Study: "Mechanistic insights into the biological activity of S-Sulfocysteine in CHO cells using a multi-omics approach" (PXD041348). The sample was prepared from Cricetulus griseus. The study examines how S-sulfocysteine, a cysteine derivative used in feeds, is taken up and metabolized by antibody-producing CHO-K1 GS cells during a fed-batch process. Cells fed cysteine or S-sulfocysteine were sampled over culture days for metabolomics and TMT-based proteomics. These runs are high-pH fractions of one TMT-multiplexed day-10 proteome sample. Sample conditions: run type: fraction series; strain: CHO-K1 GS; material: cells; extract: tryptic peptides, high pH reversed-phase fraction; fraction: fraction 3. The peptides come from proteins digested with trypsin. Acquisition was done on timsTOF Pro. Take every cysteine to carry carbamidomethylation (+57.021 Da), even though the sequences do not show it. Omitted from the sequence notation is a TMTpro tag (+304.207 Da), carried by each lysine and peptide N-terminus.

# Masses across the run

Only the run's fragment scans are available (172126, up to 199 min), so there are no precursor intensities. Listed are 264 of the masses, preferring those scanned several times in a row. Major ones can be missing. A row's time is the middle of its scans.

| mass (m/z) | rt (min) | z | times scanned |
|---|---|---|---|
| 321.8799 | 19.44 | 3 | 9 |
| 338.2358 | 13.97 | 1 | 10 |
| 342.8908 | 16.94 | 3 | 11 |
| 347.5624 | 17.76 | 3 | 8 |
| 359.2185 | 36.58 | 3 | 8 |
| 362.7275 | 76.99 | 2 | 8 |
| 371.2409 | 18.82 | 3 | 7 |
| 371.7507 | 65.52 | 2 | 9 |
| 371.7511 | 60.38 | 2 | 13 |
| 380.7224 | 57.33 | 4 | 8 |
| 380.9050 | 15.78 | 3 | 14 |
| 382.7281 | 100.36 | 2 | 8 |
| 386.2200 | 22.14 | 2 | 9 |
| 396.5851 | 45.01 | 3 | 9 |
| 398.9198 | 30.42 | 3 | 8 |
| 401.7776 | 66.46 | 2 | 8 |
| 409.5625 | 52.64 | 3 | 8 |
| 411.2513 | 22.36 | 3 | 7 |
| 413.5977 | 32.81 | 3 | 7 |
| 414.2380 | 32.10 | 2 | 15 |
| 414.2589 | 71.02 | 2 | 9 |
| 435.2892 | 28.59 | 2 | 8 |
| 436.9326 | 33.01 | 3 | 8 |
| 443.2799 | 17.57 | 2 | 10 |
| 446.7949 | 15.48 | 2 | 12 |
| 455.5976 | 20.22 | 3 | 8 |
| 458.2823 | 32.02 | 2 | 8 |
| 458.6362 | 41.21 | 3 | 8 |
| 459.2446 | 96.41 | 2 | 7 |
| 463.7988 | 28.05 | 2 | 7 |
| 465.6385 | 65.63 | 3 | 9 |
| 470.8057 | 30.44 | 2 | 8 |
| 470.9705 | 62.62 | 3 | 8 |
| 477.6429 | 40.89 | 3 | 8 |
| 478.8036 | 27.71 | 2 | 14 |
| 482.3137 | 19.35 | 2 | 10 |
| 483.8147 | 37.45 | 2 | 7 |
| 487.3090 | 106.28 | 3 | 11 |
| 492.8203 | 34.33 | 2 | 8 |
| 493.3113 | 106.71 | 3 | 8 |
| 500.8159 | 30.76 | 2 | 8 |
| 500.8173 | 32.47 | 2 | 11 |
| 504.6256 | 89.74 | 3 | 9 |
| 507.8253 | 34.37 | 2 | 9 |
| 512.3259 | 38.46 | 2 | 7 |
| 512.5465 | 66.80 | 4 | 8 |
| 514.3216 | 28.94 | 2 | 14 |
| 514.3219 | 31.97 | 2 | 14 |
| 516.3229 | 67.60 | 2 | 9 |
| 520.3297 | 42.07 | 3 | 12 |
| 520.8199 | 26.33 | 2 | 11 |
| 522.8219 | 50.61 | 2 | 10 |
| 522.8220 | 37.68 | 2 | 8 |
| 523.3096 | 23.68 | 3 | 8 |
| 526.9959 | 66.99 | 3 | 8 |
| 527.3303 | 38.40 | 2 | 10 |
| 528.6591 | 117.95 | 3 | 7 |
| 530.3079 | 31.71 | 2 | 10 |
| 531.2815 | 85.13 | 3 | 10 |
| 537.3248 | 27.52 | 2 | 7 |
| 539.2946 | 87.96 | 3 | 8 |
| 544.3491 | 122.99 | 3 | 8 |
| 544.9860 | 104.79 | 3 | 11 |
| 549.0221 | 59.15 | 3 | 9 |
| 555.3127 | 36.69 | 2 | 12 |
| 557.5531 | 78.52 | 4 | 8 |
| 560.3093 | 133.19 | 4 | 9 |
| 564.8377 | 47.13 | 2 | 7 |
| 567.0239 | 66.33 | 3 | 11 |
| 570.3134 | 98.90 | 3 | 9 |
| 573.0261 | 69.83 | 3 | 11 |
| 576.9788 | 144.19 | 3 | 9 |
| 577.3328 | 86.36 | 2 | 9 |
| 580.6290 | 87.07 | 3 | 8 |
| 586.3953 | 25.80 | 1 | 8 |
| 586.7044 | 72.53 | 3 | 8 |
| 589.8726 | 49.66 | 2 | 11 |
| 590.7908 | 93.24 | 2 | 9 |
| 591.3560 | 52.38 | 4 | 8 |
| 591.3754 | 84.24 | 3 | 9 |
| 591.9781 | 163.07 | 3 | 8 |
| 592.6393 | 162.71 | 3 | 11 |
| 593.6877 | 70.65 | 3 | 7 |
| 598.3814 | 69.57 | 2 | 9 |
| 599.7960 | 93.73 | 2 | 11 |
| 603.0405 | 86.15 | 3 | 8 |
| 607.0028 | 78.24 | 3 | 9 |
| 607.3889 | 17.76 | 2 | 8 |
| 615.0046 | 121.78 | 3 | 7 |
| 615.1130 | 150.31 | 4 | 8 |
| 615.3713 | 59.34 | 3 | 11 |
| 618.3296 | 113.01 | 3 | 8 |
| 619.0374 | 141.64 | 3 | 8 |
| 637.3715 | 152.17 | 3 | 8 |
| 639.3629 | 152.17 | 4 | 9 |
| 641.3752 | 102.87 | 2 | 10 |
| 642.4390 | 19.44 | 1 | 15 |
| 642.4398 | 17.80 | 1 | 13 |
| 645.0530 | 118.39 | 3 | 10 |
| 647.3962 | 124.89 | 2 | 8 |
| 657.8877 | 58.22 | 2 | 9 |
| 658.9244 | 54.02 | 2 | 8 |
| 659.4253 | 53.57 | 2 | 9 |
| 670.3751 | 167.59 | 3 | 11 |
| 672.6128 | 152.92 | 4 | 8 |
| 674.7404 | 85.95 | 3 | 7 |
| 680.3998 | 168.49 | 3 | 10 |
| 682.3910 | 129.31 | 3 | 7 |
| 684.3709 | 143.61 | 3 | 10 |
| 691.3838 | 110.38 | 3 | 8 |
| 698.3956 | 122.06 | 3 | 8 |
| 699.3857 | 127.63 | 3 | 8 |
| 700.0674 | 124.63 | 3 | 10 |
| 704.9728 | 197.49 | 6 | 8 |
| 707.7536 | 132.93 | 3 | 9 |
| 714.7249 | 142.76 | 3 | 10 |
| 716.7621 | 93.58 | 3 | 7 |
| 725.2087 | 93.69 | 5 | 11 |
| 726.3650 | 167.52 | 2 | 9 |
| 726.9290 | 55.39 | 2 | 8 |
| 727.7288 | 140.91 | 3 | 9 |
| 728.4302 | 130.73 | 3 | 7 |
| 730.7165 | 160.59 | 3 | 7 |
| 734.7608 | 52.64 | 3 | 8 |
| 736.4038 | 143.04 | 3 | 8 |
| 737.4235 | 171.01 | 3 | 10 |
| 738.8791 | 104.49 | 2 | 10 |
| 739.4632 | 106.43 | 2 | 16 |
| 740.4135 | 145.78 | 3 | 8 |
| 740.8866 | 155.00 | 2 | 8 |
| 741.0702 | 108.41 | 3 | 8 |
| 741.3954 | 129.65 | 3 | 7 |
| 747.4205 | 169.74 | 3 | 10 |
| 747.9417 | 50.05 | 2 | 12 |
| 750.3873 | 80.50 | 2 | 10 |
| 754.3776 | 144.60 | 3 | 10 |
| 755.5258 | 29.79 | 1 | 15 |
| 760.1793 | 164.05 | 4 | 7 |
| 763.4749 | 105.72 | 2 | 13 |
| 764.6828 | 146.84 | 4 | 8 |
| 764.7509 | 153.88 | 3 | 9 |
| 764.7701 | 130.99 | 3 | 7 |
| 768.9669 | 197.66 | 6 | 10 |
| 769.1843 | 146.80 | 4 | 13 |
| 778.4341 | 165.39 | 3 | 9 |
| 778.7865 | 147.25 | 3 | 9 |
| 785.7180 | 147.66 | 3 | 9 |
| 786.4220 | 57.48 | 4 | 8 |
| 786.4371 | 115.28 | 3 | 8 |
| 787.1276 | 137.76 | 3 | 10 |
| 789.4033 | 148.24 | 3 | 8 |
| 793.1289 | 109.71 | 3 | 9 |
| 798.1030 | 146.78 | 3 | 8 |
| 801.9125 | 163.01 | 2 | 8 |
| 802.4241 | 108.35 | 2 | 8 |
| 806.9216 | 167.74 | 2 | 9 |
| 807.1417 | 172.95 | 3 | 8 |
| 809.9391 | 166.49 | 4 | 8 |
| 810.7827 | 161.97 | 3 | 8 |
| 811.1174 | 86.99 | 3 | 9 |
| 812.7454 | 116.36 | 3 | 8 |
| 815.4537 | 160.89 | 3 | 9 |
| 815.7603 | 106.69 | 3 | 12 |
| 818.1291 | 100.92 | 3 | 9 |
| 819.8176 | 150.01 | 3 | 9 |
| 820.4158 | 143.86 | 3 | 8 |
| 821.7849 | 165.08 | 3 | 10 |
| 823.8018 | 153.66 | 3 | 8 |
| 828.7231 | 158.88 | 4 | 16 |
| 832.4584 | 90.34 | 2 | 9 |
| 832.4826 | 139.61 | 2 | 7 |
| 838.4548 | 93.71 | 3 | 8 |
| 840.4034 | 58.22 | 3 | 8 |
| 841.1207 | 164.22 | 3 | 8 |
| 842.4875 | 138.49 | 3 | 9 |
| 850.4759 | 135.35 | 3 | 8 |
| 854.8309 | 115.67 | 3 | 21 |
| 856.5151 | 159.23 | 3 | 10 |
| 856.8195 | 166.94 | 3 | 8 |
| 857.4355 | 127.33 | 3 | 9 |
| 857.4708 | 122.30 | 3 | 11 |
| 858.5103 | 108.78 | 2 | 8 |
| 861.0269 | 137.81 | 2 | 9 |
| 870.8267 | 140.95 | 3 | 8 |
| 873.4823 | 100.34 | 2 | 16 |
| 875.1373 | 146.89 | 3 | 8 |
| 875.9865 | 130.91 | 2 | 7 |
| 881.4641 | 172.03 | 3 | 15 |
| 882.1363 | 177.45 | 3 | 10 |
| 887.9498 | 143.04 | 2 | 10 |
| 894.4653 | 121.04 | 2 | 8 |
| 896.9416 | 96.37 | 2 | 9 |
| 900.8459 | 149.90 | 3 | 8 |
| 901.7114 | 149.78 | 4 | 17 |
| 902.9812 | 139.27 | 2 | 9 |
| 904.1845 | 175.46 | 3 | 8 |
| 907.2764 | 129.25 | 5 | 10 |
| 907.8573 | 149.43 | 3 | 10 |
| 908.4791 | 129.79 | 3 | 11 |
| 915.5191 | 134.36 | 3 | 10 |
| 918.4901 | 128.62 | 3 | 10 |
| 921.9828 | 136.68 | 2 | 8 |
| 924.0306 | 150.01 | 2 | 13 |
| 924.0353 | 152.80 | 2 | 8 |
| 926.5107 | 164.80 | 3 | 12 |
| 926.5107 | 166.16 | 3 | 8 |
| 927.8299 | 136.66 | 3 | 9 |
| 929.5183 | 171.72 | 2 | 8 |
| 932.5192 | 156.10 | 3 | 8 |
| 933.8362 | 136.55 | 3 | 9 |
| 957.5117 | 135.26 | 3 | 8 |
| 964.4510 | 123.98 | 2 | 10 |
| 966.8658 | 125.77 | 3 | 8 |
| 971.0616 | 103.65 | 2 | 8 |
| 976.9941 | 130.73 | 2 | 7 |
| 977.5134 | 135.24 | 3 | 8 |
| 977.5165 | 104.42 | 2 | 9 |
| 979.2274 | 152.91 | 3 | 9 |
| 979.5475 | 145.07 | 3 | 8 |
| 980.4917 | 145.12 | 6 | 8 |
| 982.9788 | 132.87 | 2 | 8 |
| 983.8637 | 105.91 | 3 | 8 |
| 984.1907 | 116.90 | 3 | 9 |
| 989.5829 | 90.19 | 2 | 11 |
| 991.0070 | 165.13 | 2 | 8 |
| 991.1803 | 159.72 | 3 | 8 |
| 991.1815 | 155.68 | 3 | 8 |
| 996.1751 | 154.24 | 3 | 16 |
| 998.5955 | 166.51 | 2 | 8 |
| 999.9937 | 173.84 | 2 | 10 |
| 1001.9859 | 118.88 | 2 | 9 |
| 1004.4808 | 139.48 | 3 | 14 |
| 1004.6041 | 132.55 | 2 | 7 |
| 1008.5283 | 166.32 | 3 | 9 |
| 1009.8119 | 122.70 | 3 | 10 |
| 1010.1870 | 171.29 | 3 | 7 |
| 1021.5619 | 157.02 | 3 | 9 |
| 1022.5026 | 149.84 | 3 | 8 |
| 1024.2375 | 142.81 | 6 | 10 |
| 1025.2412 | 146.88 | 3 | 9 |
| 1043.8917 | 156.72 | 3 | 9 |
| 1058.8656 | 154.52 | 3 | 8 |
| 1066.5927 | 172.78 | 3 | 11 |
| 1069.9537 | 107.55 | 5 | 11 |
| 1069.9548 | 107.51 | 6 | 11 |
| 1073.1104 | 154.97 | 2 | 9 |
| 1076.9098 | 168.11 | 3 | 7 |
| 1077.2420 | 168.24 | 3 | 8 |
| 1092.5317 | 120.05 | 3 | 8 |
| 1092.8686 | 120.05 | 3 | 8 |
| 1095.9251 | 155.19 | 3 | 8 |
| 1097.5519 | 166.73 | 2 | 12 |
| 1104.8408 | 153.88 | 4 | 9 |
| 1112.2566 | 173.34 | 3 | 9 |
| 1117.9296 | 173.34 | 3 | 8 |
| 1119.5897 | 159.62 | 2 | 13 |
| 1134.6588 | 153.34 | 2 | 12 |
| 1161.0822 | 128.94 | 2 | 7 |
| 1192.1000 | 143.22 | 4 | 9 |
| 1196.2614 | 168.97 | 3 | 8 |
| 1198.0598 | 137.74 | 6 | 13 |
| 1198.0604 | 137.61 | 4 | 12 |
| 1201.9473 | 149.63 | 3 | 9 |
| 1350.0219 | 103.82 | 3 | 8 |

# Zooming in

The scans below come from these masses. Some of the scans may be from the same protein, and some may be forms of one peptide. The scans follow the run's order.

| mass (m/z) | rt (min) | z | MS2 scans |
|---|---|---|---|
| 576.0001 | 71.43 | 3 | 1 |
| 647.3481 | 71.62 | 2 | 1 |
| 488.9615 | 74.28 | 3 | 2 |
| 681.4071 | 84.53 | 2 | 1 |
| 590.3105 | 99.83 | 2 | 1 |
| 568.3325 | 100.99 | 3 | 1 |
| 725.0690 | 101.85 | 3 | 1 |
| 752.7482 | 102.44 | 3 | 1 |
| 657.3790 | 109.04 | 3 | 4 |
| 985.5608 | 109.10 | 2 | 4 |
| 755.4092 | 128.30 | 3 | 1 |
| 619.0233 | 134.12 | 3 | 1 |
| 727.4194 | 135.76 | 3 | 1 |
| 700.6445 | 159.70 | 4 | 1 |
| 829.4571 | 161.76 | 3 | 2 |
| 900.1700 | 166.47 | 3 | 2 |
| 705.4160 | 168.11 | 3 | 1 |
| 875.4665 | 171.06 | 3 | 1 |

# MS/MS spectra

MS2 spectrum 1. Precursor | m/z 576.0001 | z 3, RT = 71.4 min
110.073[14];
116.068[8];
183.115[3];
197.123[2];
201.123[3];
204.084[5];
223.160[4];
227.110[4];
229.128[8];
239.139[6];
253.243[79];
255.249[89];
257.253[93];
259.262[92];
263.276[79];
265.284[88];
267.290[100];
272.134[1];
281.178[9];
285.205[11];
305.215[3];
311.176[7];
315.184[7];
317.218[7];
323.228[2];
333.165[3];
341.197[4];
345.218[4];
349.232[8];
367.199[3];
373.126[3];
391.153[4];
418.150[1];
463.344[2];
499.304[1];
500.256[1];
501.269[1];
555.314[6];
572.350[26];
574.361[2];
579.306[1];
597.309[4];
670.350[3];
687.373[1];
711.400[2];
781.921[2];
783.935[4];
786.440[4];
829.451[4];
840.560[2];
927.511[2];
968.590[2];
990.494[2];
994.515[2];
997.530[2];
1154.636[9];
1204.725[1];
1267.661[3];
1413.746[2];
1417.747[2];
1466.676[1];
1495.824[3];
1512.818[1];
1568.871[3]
Ion assignments: 272.134 (y2-NH3) | 305.215 (tag ion) | 555.314 (y5-NH3) | 572.350 (y5) | 670.350 (y6-NH3) | 687.373 (y6) | 829.451 (y8) | 968.590 (b3) | 1154.636 (b5)
Assignment: KCAADLGLNR (prob. 90%)

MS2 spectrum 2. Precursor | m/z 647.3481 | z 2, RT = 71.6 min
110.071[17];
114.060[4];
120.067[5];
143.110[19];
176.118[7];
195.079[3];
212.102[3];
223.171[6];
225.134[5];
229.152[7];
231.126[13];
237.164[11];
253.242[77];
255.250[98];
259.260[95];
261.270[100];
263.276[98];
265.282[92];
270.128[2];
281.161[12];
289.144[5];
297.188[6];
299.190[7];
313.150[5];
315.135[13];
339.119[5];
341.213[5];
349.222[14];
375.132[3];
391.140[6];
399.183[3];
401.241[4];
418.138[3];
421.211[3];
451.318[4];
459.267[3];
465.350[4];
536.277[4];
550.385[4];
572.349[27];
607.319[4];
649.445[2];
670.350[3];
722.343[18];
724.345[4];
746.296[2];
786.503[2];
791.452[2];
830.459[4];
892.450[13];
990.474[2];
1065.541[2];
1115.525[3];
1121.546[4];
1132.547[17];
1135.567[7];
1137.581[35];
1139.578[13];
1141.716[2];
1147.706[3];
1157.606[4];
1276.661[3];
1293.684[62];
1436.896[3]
Ion assignments: 459.267 (y4) | 536.277 (b2) | 572.349 (y5) | 607.319 (b3) | 670.350 (y6-NH3) | 722.343 (b4) | 892.450 (b6) | 1293.684 (parent)
Assignment: CAADLGLNR (prob. 90%)

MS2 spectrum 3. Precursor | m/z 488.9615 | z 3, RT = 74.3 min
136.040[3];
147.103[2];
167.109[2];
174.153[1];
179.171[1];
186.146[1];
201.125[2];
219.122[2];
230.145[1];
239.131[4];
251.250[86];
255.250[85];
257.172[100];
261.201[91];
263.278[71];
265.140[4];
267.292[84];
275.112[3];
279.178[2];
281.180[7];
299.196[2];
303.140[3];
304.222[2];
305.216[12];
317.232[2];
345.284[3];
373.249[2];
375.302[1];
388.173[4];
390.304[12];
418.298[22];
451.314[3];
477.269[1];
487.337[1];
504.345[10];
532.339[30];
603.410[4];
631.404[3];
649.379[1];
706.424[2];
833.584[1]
Ion assignments: none made
Assignment: no peptide assigned

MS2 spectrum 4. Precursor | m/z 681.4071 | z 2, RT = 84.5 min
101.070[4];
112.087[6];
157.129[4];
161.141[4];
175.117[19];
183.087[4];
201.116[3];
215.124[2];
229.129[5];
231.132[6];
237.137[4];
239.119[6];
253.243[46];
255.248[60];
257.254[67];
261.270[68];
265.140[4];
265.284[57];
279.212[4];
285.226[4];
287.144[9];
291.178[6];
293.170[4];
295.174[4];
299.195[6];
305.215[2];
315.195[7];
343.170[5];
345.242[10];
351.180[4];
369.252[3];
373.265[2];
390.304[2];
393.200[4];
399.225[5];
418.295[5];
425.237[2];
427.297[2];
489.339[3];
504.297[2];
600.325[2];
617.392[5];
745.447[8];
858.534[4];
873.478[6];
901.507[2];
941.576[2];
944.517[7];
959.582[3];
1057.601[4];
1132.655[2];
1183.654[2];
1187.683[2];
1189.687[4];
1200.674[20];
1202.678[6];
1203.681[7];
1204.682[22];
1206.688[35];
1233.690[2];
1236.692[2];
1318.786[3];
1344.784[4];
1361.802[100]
Ion assignments: 101.070 (imm Q) | 112.087 (imm R-NH3) | 175.117 (y1) | 305.215 (tag ion) | 390.304 (a1) | 418.295 (b1) | 489.339 (b2) | 600.325 (y5-NH3) | 617.392 (b3) | 745.447 (b4) | 858.534 (b5) | 873.478 (y7) | 941.576 (b6-H2O) | 944.517 (y8) | 959.582 (b6) | 1187.683 (b8) | 1361.802 (parent)
Assignment: LAQQLTVER (prob. 90%)

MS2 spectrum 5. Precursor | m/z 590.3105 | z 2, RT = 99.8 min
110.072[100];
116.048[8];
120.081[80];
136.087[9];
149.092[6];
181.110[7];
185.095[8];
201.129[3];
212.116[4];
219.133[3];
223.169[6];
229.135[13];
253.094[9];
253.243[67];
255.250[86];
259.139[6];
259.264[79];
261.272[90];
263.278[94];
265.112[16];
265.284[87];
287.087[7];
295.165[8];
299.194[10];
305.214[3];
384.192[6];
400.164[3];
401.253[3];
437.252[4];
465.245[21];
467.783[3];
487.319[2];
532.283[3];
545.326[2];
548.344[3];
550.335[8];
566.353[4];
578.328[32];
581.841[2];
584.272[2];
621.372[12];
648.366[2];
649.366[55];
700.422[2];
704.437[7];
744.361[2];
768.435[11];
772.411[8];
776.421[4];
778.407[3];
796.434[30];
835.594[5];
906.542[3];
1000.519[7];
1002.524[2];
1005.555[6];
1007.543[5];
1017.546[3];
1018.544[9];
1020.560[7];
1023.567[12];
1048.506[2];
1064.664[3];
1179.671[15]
Ion assignments: 110.072 (imm H) | 120.081 (imm F) | 305.214 (tag ion) | 384.192 (y3) | 400.164 (FHD internal) | 437.252 (a1) | 465.245 (b1) | 550.335 (a2) | 578.328 (b2) | 621.372 (a3) | 649.366 (b3) | 768.435 (a4) | 796.434 (b4)
Assignment: CLAFHDI (prob. 90%)

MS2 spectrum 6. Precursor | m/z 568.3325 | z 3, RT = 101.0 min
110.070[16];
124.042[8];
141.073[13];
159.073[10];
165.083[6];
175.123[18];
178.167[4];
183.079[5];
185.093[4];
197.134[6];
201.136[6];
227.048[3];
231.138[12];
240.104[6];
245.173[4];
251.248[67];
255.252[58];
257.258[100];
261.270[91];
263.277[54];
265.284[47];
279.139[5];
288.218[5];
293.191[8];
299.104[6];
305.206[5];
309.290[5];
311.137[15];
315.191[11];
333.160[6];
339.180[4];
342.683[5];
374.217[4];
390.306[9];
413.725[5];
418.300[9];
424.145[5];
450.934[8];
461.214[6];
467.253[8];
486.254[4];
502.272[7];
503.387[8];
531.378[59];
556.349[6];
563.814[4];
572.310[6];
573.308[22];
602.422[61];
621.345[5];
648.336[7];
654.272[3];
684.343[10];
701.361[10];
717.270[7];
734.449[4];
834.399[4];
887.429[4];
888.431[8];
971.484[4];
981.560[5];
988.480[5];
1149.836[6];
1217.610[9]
Ion assignments: 374.217 (y3) | 390.306 (a1) | 418.300 (b1) | 502.272 (y4) | 503.387 (a2) | 531.378 (b2) | 573.308 (y5) | 602.422 (b3) | 684.343 (y6-NH3) | 701.361 (y6) | 887.429 (y8) | 988.480 (y9)
Assignment: LLAITGEQAQQAR (prob. 99%)

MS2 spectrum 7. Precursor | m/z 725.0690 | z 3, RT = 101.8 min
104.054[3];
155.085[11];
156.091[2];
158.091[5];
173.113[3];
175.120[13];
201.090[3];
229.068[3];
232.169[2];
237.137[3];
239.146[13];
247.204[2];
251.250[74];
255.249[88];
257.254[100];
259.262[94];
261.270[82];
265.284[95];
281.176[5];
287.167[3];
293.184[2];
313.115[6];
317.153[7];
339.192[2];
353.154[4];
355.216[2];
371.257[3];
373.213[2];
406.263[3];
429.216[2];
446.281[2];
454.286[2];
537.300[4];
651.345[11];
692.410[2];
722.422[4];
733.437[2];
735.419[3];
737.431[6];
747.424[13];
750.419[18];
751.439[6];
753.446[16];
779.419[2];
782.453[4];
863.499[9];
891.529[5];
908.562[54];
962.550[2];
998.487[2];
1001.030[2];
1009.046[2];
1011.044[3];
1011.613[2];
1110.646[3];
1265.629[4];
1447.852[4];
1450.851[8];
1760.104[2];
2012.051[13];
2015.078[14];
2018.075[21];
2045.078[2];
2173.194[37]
Ion assignments: 104.054 (imm M) | 158.091 (y1-NH3) | 175.120 (y1) | 406.263 (b1) | 446.281 (y5-NH3++) | 537.300 (b2) | 651.345 (b3) | 722.422 (a4) | 750.419 (b4) | 863.499 (b5) | 891.529 (y5-NH3) | 908.562 (y5) | 1265.629 (b9) | 2173.194 (parent)
Assignment: TMNVLAESDPGFKR (prob. 90%)

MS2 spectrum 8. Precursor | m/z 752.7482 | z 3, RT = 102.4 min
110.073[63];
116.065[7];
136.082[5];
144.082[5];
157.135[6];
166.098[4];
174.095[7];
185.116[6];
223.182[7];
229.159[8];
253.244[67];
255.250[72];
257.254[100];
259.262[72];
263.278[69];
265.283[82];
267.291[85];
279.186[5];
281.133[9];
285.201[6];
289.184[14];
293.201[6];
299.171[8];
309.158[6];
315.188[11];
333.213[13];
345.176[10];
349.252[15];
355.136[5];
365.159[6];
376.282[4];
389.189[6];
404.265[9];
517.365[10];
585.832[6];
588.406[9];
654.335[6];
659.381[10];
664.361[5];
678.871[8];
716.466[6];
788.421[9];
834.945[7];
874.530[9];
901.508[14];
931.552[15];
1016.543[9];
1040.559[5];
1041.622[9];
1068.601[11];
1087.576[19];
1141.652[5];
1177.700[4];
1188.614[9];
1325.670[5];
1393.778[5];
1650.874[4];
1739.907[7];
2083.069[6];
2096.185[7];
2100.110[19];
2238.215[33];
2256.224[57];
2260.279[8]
Ion assignments: 110.073 (imm H) | 376.282 (a1) | 517.365 (b2) | 588.406 (b3) | 654.335 (y13-H2O++) | 659.381 (y7) | 716.466 (b4) | 788.421 (y8) | 834.945 (b14++) | 874.530 (b6) | 901.508 (y9) | 931.552 (b7) | 1016.543 (y10) | 1068.601 (b8) | 1087.576 (y11) | 1188.614 (y12) | 1325.670 (y13) | 1650.874 (b14-H2O) | 1739.907 (b15) | 2256.224 (parent)
Assignment: VIAQGTGHTADLEAALGTAR (prob. 99%)

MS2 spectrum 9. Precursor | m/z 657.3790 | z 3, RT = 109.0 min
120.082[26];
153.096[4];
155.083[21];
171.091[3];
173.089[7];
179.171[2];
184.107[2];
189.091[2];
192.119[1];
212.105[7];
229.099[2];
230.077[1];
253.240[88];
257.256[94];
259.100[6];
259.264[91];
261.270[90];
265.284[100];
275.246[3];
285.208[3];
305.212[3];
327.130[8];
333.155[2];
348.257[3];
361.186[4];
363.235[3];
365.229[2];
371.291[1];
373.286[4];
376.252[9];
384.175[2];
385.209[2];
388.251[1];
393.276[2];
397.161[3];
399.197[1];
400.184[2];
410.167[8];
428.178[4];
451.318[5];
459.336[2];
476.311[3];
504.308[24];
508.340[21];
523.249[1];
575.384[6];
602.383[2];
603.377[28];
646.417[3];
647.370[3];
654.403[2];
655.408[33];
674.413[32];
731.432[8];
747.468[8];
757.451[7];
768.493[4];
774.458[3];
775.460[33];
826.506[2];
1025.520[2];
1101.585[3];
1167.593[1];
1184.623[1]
Ion assignments: 120.082 (imm F) | 230.077 (GGD internal) | 305.212 (tag ion) | 327.130 (PGGD internal) | 348.257 (a1) | 376.252 (b1) | 428.178 (PGGDT internal) | 451.318 (y1) | 476.311 (a2) | 504.308 (b2) | 508.340 (y2) | 575.384 (a3) | 603.377 (b3) | 646.417 (a4) | 655.408 (y3) | 674.413 (b4) | 747.468 (a5) | 757.451 (b5-H2O) | 768.493 (y4) | 775.460 (b5) | 1101.585 (b9) | 1184.623 (b10-H2O)
Assignment: AQVATPGGDTIFGK (prob. 99%)

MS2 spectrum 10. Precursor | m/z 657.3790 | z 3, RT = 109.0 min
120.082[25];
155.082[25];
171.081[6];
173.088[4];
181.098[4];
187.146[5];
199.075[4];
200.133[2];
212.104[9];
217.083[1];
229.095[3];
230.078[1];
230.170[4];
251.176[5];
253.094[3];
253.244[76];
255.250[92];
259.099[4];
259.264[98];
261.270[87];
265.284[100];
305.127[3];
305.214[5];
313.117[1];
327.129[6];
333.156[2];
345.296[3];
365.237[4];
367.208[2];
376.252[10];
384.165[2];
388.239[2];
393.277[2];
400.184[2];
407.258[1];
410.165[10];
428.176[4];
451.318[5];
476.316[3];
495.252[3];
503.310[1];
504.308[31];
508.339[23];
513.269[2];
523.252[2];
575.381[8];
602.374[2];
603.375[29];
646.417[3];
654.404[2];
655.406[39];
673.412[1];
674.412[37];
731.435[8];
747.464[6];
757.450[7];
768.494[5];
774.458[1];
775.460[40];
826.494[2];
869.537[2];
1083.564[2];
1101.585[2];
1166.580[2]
The same precursor as scan 9 and at about the same time. The peaks in common include scan 9's b3, b4, b5, b9, y1, y2, y3 and y4.
Ion assignments: 120.082 (imm F) | 212.104 (PGG internal) | 230.078 (GGD internal) | 305.214 (tag ion) | 327.129 (PGGD internal) | 376.252 (b1) | 428.176 (PGGDT internal) | 451.318 (y1) | 476.316 (a2) | 504.308 (b2) | 508.339 (y2) | 575.381 (a3) | 603.375 (b3) | 646.417 (a4) | 655.406 (y3) | 674.412 (b4) | 747.464 (a5) | 757.450 (b5-H2O) | 768.494 (y4) | 775.460 (b5) | 869.537 (y5) | 1083.564 (b9-H2O) | 1101.585 (b9)
Assignment: AQVATPGGDTIFGK (prob. 99%)

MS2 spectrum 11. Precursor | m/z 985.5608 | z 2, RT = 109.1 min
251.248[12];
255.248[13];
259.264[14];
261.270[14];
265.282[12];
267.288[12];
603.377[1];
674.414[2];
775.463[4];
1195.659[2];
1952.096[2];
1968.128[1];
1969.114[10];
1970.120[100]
Same neutral mass as scan 9, at another charge and at about the same time. Shared peaks include scan 9's b3, b4 and b5.
Ion assignments: 603.377 (b3) | 674.414 (b4) | 775.463 (b5) | 1195.659 (y9) | 1970.120 (parent)
Assignment: AQVATPGGDTIFGK (prob. 60%)

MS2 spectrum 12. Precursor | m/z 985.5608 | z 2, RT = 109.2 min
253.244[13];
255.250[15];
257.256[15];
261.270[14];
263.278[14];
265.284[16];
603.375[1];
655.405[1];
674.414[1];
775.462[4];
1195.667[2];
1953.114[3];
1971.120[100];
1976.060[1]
Same neutral mass as scan 9, in a different charge state and at about the same time. The peaks in common include that scan's b3, b4, b5 and y3.
Ion assignments: 603.375 (b3) | 655.405 (y3) | 674.414 (b4) | 775.462 (b5) | 1195.667 (y9)
Assignment: AQVATPGGDTIFGK (prob. 90%)

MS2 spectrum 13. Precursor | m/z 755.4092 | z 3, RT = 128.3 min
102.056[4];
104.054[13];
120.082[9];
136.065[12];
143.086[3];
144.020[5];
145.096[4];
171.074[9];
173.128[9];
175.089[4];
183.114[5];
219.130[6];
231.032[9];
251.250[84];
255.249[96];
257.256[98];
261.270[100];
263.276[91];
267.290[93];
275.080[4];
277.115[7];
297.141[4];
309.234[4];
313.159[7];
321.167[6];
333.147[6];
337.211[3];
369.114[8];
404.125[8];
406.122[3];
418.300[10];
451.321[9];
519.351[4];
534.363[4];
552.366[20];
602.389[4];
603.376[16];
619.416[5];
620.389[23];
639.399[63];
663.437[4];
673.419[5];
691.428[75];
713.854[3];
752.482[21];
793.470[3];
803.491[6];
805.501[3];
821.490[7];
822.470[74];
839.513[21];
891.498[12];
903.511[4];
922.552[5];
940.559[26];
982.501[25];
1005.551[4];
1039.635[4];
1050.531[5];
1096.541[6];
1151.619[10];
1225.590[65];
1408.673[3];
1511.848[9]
Ion assignments: 102.056 (imm E) | 104.054 (imm M) | 404.125 (CNE internal) | 406.122 (MCN internal) | 418.300 (b1) | 451.321 (y1) | 519.351 (b2) | 534.363 (y2-H2O) | 552.366 (y2) | 602.389 (b3-H2O) | 620.389 (b3) | 639.399 (y3) | 663.437 (a4) | 673.419 (b4-H2O) | 691.428 (b4) | 752.482 (y4) | 821.490 (y5-H2O) | 822.470 (b5) | 839.513 (y5) | 922.552 (y6-H2O) | 940.559 (y6) | 982.501 (b6) | 1039.635 (y7) | 1096.541 (b7) | 1225.590 (b8) | 1408.673 (b10-NH3)
Assignment: LTTAMCNEVTSLSTK (prob. 99%)

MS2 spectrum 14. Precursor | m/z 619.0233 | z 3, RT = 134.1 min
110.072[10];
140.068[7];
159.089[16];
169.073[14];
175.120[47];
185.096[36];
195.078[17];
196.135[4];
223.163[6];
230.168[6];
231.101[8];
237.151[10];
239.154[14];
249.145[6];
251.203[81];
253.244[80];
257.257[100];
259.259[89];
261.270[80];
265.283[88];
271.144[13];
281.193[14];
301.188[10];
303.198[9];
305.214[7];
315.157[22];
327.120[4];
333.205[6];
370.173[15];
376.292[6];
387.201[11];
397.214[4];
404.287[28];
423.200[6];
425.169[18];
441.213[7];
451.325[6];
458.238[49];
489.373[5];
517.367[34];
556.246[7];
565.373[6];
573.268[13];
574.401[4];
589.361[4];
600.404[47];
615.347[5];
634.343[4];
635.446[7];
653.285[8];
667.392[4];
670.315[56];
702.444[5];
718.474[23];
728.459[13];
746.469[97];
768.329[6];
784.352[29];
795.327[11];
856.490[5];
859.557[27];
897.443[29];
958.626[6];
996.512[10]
Ion assignments: 175.120 (y1) | 185.096 (y3-H2O++) | 305.214 (tag ion) | 370.173 (y3-NH3) | 376.292 (a1) | 387.201 (y3) | 404.287 (b1) | 441.213 (y4-NH3) | 458.238 (y4) | 489.373 (a2) | 517.367 (b2) | 556.246 (y5-NH3) | 573.268 (y5) | 600.404 (b3-H2O) | 653.285 (y6-NH3) | 670.315 (y6) | 718.474 (a4) | 728.459 (b4-H2O) | 746.469 (b4) | 784.352 (y7) | 859.557 (b5) | 897.443 (y8) | 958.626 (b6) | 996.512 (y9)
Assignment: VLTQLVLNPDAPDR (prob. 99%)

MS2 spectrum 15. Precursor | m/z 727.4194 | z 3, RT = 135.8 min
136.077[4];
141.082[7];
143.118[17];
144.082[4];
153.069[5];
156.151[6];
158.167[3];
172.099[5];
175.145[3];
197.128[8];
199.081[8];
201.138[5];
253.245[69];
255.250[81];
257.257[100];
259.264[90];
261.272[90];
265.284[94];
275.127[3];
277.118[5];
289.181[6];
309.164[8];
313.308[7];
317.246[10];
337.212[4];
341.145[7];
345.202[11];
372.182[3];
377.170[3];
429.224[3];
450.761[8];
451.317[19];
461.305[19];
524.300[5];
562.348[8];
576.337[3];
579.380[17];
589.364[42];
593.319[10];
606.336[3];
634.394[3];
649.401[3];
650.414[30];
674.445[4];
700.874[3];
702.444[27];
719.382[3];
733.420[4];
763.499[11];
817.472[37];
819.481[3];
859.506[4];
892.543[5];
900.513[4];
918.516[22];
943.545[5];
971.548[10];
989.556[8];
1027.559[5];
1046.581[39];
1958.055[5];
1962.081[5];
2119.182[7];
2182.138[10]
Ion assignments: 451.317 (y1) | 461.305 (b2) | 562.348 (y2-NH3) | 579.380 (y2) | 589.364 (b3) | 650.414 (y3) | 702.444 (b4) | 763.499 (y4) | 817.472 (b5) | 892.543 (y5) | 900.513 (b6-H2O) | 918.516 (b6) | 971.548 (b7-H2O) | 989.556 (b7) | 1046.581 (b8)
Assignment: GVQLDTAGLEELAQK (prob. 99%)

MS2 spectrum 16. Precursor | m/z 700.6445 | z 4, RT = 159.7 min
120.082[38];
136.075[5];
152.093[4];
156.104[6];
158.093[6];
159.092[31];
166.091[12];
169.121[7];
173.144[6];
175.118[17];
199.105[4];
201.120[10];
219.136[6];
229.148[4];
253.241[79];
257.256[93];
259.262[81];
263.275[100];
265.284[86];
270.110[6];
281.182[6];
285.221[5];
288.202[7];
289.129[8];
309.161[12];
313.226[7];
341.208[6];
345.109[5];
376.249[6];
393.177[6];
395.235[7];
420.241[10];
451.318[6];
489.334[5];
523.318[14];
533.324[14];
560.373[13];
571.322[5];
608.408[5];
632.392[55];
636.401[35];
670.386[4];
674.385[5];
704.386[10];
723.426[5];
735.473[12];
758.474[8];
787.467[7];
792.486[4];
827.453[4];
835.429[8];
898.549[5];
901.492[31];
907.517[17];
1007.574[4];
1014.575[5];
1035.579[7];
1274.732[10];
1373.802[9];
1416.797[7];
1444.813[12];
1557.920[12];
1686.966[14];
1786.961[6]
Ion assignments: none made
Assignment: no reliable match
A peptide near this m/z would explain some peaks: DIVPGDIVEIAVGDKVPADIR (4+), giving 175.118 (y1) | 288.202 (y2) | 533.324 (b2) | 571.322 (y5) | 632.392 (b3) | 670.386 (y6) | 901.492 (b6) | 1014.575 (b7) | 1274.732 (y9) | 1373.802 (y10) | 1557.920 (y12) | 1686.966 (y13)

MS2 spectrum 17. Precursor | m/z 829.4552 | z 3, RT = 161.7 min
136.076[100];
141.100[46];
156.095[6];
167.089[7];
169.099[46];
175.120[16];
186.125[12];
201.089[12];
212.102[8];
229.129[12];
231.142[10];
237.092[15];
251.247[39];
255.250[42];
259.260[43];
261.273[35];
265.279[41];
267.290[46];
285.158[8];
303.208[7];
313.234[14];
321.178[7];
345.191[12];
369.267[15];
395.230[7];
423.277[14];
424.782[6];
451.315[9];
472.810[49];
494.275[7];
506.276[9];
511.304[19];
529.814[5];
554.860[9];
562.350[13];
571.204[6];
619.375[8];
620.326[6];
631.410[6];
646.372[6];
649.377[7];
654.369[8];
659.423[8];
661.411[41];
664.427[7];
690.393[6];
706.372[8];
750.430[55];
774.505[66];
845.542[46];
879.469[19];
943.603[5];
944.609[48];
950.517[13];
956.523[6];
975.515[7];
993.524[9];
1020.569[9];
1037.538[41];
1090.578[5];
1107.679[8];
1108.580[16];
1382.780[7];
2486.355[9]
Ion assignments: 136.076 (imm Y) | 169.099 (PA internal) | 175.120 (y1) | 201.089 (EA internal) | 229.129 (y2-NH3) | 494.275 (y5-NH3) | 511.304 (y5) | 562.350 (b3) | 661.411 (b4) | 750.430 (y8) | 774.505 (b5) | 845.542 (b6) | 879.469 (y9) | 944.609 (b7) | 950.517 (y10) | 1037.538 (y11) | 1090.578 (y12-H2O) | 1107.679 (b8) | 1108.580 (y12) | 2486.355 (parent)
Assignment: IGSVLAVYEAAASAEPAAPAPAR (prob. 99%)

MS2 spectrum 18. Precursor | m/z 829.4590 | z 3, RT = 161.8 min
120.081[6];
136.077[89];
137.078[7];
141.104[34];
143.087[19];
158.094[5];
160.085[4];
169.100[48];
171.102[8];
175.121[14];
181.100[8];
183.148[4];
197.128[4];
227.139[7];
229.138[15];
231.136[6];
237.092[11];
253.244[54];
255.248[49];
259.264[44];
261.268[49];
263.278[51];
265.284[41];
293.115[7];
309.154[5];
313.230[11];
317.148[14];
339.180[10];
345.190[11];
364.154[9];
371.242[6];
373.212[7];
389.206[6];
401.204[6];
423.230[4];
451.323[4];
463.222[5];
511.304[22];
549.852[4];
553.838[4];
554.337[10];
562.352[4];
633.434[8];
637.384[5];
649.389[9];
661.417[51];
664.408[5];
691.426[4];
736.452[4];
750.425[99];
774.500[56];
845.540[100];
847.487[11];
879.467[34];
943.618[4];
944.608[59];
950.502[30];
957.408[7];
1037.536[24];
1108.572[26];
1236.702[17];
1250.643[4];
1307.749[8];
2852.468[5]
The same precursor as scan 17 and at about the same time. Recurring here: scan 17's b6, b7, y1, y8, y9, y10, y11 and y12.
Ion assignments: 136.077 (imm Y) | 158.094 (y1-NH3) | 175.121 (y1) | 293.115 (YE internal) | 562.352 (b3) | 661.417 (b4) | 750.425 (y8) | 774.500 (b5) | 845.540 (b6) | 879.467 (y9) | 944.608 (b7) | 950.502 (y10) | 1037.536 (y11) | 1108.572 (y12) | 1236.702 (b9) | 1250.643 (y14) | 1307.749 (b10)
Assignment: IGSVLAVYEAAASAEPAAPAPAR (prob. 99%)

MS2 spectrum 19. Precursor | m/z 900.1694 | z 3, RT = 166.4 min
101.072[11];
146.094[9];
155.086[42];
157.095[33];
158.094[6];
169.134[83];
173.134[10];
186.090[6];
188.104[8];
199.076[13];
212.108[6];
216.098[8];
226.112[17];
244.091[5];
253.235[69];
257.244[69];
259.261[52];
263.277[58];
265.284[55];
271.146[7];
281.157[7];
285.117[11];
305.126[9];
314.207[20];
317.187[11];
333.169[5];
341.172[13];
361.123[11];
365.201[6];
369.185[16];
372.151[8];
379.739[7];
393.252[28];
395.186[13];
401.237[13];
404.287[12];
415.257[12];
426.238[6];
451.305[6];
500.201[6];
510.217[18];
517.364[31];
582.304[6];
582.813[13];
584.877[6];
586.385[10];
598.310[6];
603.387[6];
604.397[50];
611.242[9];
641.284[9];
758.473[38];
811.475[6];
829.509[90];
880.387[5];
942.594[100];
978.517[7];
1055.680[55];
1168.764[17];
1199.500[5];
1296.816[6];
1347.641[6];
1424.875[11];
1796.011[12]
Ion assignments: 101.072 (imm Q) | 314.207 (y3) | 372.151 (QQD internal) | 401.237 (y4) | 404.287 (b1) | 517.364 (b2) | 586.385 (b3-H2O) | 598.310 (y6-H2O) | 604.397 (b3) | 758.473 (b5) | 829.509 (b6) | 942.594 (b7) | 1055.680 (b8) | 1168.764 (b9) | 1296.816 (b10) | 1424.875 (b11) | 1796.011 (b14)
Assignment: VISPGALLLQQDQQSSLSQSPVV (prob. 99%)

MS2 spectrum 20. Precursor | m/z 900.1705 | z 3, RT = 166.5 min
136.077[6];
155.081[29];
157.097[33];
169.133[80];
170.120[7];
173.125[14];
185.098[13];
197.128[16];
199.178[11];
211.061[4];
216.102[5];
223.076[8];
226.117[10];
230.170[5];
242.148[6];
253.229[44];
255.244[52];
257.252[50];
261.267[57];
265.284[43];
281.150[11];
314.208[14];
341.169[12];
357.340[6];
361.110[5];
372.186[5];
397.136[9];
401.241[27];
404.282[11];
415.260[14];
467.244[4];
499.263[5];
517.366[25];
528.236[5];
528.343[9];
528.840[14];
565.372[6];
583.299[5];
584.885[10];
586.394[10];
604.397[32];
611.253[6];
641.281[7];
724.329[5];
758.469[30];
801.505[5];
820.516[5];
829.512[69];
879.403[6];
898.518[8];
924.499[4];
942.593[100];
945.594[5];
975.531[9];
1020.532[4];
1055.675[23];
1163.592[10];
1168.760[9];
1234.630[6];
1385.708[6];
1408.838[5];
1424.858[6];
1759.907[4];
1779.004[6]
The same precursor as scan 19 and at about the same time. Recurring here: scan 19's b3, b5, b6, b7, b8, b9, y3 and y4.
Ion assignments: 226.117 (PGA internal) | 242.148 (GAL internal) | 314.208 (y3) | 401.241 (y4) | 404.282 (b1) | 517.366 (b2) | 565.372 (PGALLL internal) | 604.397 (b3) | 758.469 (b5) | 829.512 (b6) | 942.593 (b7) | 1055.675 (b8) | 1168.760 (b9) | 1779.004 (b14-NH3)
Assignment: VISPGALLLQQDQQSSLSQSPVV (prob. 99%)

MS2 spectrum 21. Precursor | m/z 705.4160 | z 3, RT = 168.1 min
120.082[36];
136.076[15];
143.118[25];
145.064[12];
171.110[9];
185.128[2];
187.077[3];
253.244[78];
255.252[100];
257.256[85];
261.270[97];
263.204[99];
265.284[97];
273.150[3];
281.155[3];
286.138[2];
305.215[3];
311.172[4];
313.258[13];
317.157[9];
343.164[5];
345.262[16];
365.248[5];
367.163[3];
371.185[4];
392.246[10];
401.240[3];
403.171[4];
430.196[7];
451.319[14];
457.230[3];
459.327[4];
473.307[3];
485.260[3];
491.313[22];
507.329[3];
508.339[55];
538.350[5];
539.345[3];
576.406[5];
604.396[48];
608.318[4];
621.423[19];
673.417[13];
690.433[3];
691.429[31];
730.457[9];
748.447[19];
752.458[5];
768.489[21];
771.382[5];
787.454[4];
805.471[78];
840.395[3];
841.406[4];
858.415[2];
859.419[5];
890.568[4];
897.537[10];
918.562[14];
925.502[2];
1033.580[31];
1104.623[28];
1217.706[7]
Ion assignments: 120.082 (imm F) | 286.138 (GLD internal) | 305.215 (tag ion) | 392.246 (b1) | 451.319 (y1) | 473.307 (b2-H2O) | 491.313 (b2) | 508.339 (y2) | 576.406 (a3) | 604.396 (b3) | 621.423 (y3) | 673.417 (b4-H2O) | 691.429 (b4) | 748.447 (b5) | 768.489 (y4) | 787.454 (b6-H2O) | 805.471 (b6) | 897.537 (y5) | 918.562 (b7) | 1033.580 (b8) | 1104.623 (b9) | 1217.706 (b10)
Assignment: SVLSGGLDALEFIGK (prob. 60%) or SVISGGLDALEFIGK (prob. 35%)
Leucine and isoleucine cannot be told apart here.

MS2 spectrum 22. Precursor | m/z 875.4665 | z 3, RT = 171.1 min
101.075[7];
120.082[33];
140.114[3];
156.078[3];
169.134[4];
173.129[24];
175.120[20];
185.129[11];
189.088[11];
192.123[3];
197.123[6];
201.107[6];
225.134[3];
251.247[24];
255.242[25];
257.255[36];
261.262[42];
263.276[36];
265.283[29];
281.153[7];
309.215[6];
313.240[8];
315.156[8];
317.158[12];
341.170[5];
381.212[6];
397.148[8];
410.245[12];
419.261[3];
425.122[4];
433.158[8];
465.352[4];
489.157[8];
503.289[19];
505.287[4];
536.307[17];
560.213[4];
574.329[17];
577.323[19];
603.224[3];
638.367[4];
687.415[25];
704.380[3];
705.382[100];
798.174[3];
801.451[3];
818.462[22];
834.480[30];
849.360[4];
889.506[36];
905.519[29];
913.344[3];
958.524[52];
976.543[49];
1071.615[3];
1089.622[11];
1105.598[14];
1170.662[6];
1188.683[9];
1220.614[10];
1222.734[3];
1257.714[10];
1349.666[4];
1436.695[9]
Ion assignments: 120.082 (imm F) | 175.120 (y1) | 185.129 (IA internal) | 419.261 (b1) | 503.289 (y4) | 574.329 (y5) | 577.323 (b3) | 687.415 (y6) | 705.382 (b4) | 801.451 (b5-NH3) | 818.462 (b5) | 834.480 (y7) | 889.506 (b6) | 905.519 (y8) | 958.524 (b7-H2O) | 976.543 (b7) | 1071.615 (b8-H2O) | 1089.622 (b8) | 1105.598 (y10) | 1170.662 (b9-H2O) | 1188.683 (b9) | 1220.614 (y11) | 1257.714 (b10-H2O) | 1349.666 (y12) | 1436.695 (y13)
Assignment: NSAQIASLVSEDEAAFLASLQR (prob. 99%)

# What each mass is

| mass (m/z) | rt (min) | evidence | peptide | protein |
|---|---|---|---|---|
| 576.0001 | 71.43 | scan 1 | KCAADLGLNR | Hint1 |
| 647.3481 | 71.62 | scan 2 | CAADLGLNR | Hint1 |
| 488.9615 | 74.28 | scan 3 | no label | - |
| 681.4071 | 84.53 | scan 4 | LAQQLTVER | Protein Noxp20-like protein (A0A061IKC7) |
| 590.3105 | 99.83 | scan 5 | CLAFHDI | Hint1 |
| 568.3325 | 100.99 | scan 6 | LLAITGEQAQQAR | AARS |
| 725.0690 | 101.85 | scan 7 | TMNVLAESDPGFKR | Protein Noxp20-like protein (A0A061IKC7) |
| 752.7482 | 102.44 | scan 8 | VIAQGTGHTADLEAALGTAR | AARS |
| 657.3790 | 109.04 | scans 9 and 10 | AQVATPGGDTIFGK | Hint1 |
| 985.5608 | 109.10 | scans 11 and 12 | AQVATPGGDTIFGK | Hint1 |
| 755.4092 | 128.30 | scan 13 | LTTAMCNEVTSLSTK | Protein Noxp20-like protein (A0A061IKC7) |
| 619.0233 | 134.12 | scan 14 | VLTQLVLNPDAPDR | RNA polymerase II subunit A C-terminal domain phosphatase (A0A8C2MS52) |
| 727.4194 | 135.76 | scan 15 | GVQLDTAGLEELAQK | AARS |
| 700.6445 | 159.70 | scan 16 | no label | - |
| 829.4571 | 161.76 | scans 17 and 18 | IGSVLAVYEAAASAEPAAPAPAR | RNA polymerase II subunit A C-terminal domain phosphatase (A0A8C2MS52) |
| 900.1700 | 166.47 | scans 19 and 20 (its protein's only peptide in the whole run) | VISPGALLLQQDQQSSLSQSPVV | Mitotic checkpoint serine/threonine-protein kinase BUB1 beta (A0A9J7G969) (rests on one peptide) |
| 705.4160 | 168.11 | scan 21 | SVLSGGLDALEFIGK (I or L uncertain) | Protein Noxp20-like protein (A0A061IKC7) |
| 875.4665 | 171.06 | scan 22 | NSAQIASLVSEDEAAFLASLQR | AARS |

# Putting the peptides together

- Scans 1, 2, 5, 9, 10 and 12: 4 peptides of Histidine triad nucleotide binding protein 1 (Hint1, A0A8C2N0K0). These scans cover residues 8-21, 38-44 and 83-92 of its 126 residues. Scan 11 may belong here too.
- Scans 4, 7, 13 and 21: 4 peptides of Protein Noxp20-like protein (H671_1g2465, A0A061IKC7). These scans cover residues 264-278, 280-293, 319-327 and 531-545 of its 610 residues.
- Scans 6, 8, 15 and 22: 4 peptides of Alanine--tRNA ligase (AARS, A0A8C2LLN4). These scans cover residues 388-409, 456-470, 773-785 and 954-973 of its 980 residues.
- Scans 14, 17 and 18: 2 peptides of RNA polymerase II subunit A C-terminal domain phosphatase (A0A8C2MS52). These scans cover residues 45-67 and 649-662 of its 952 residues.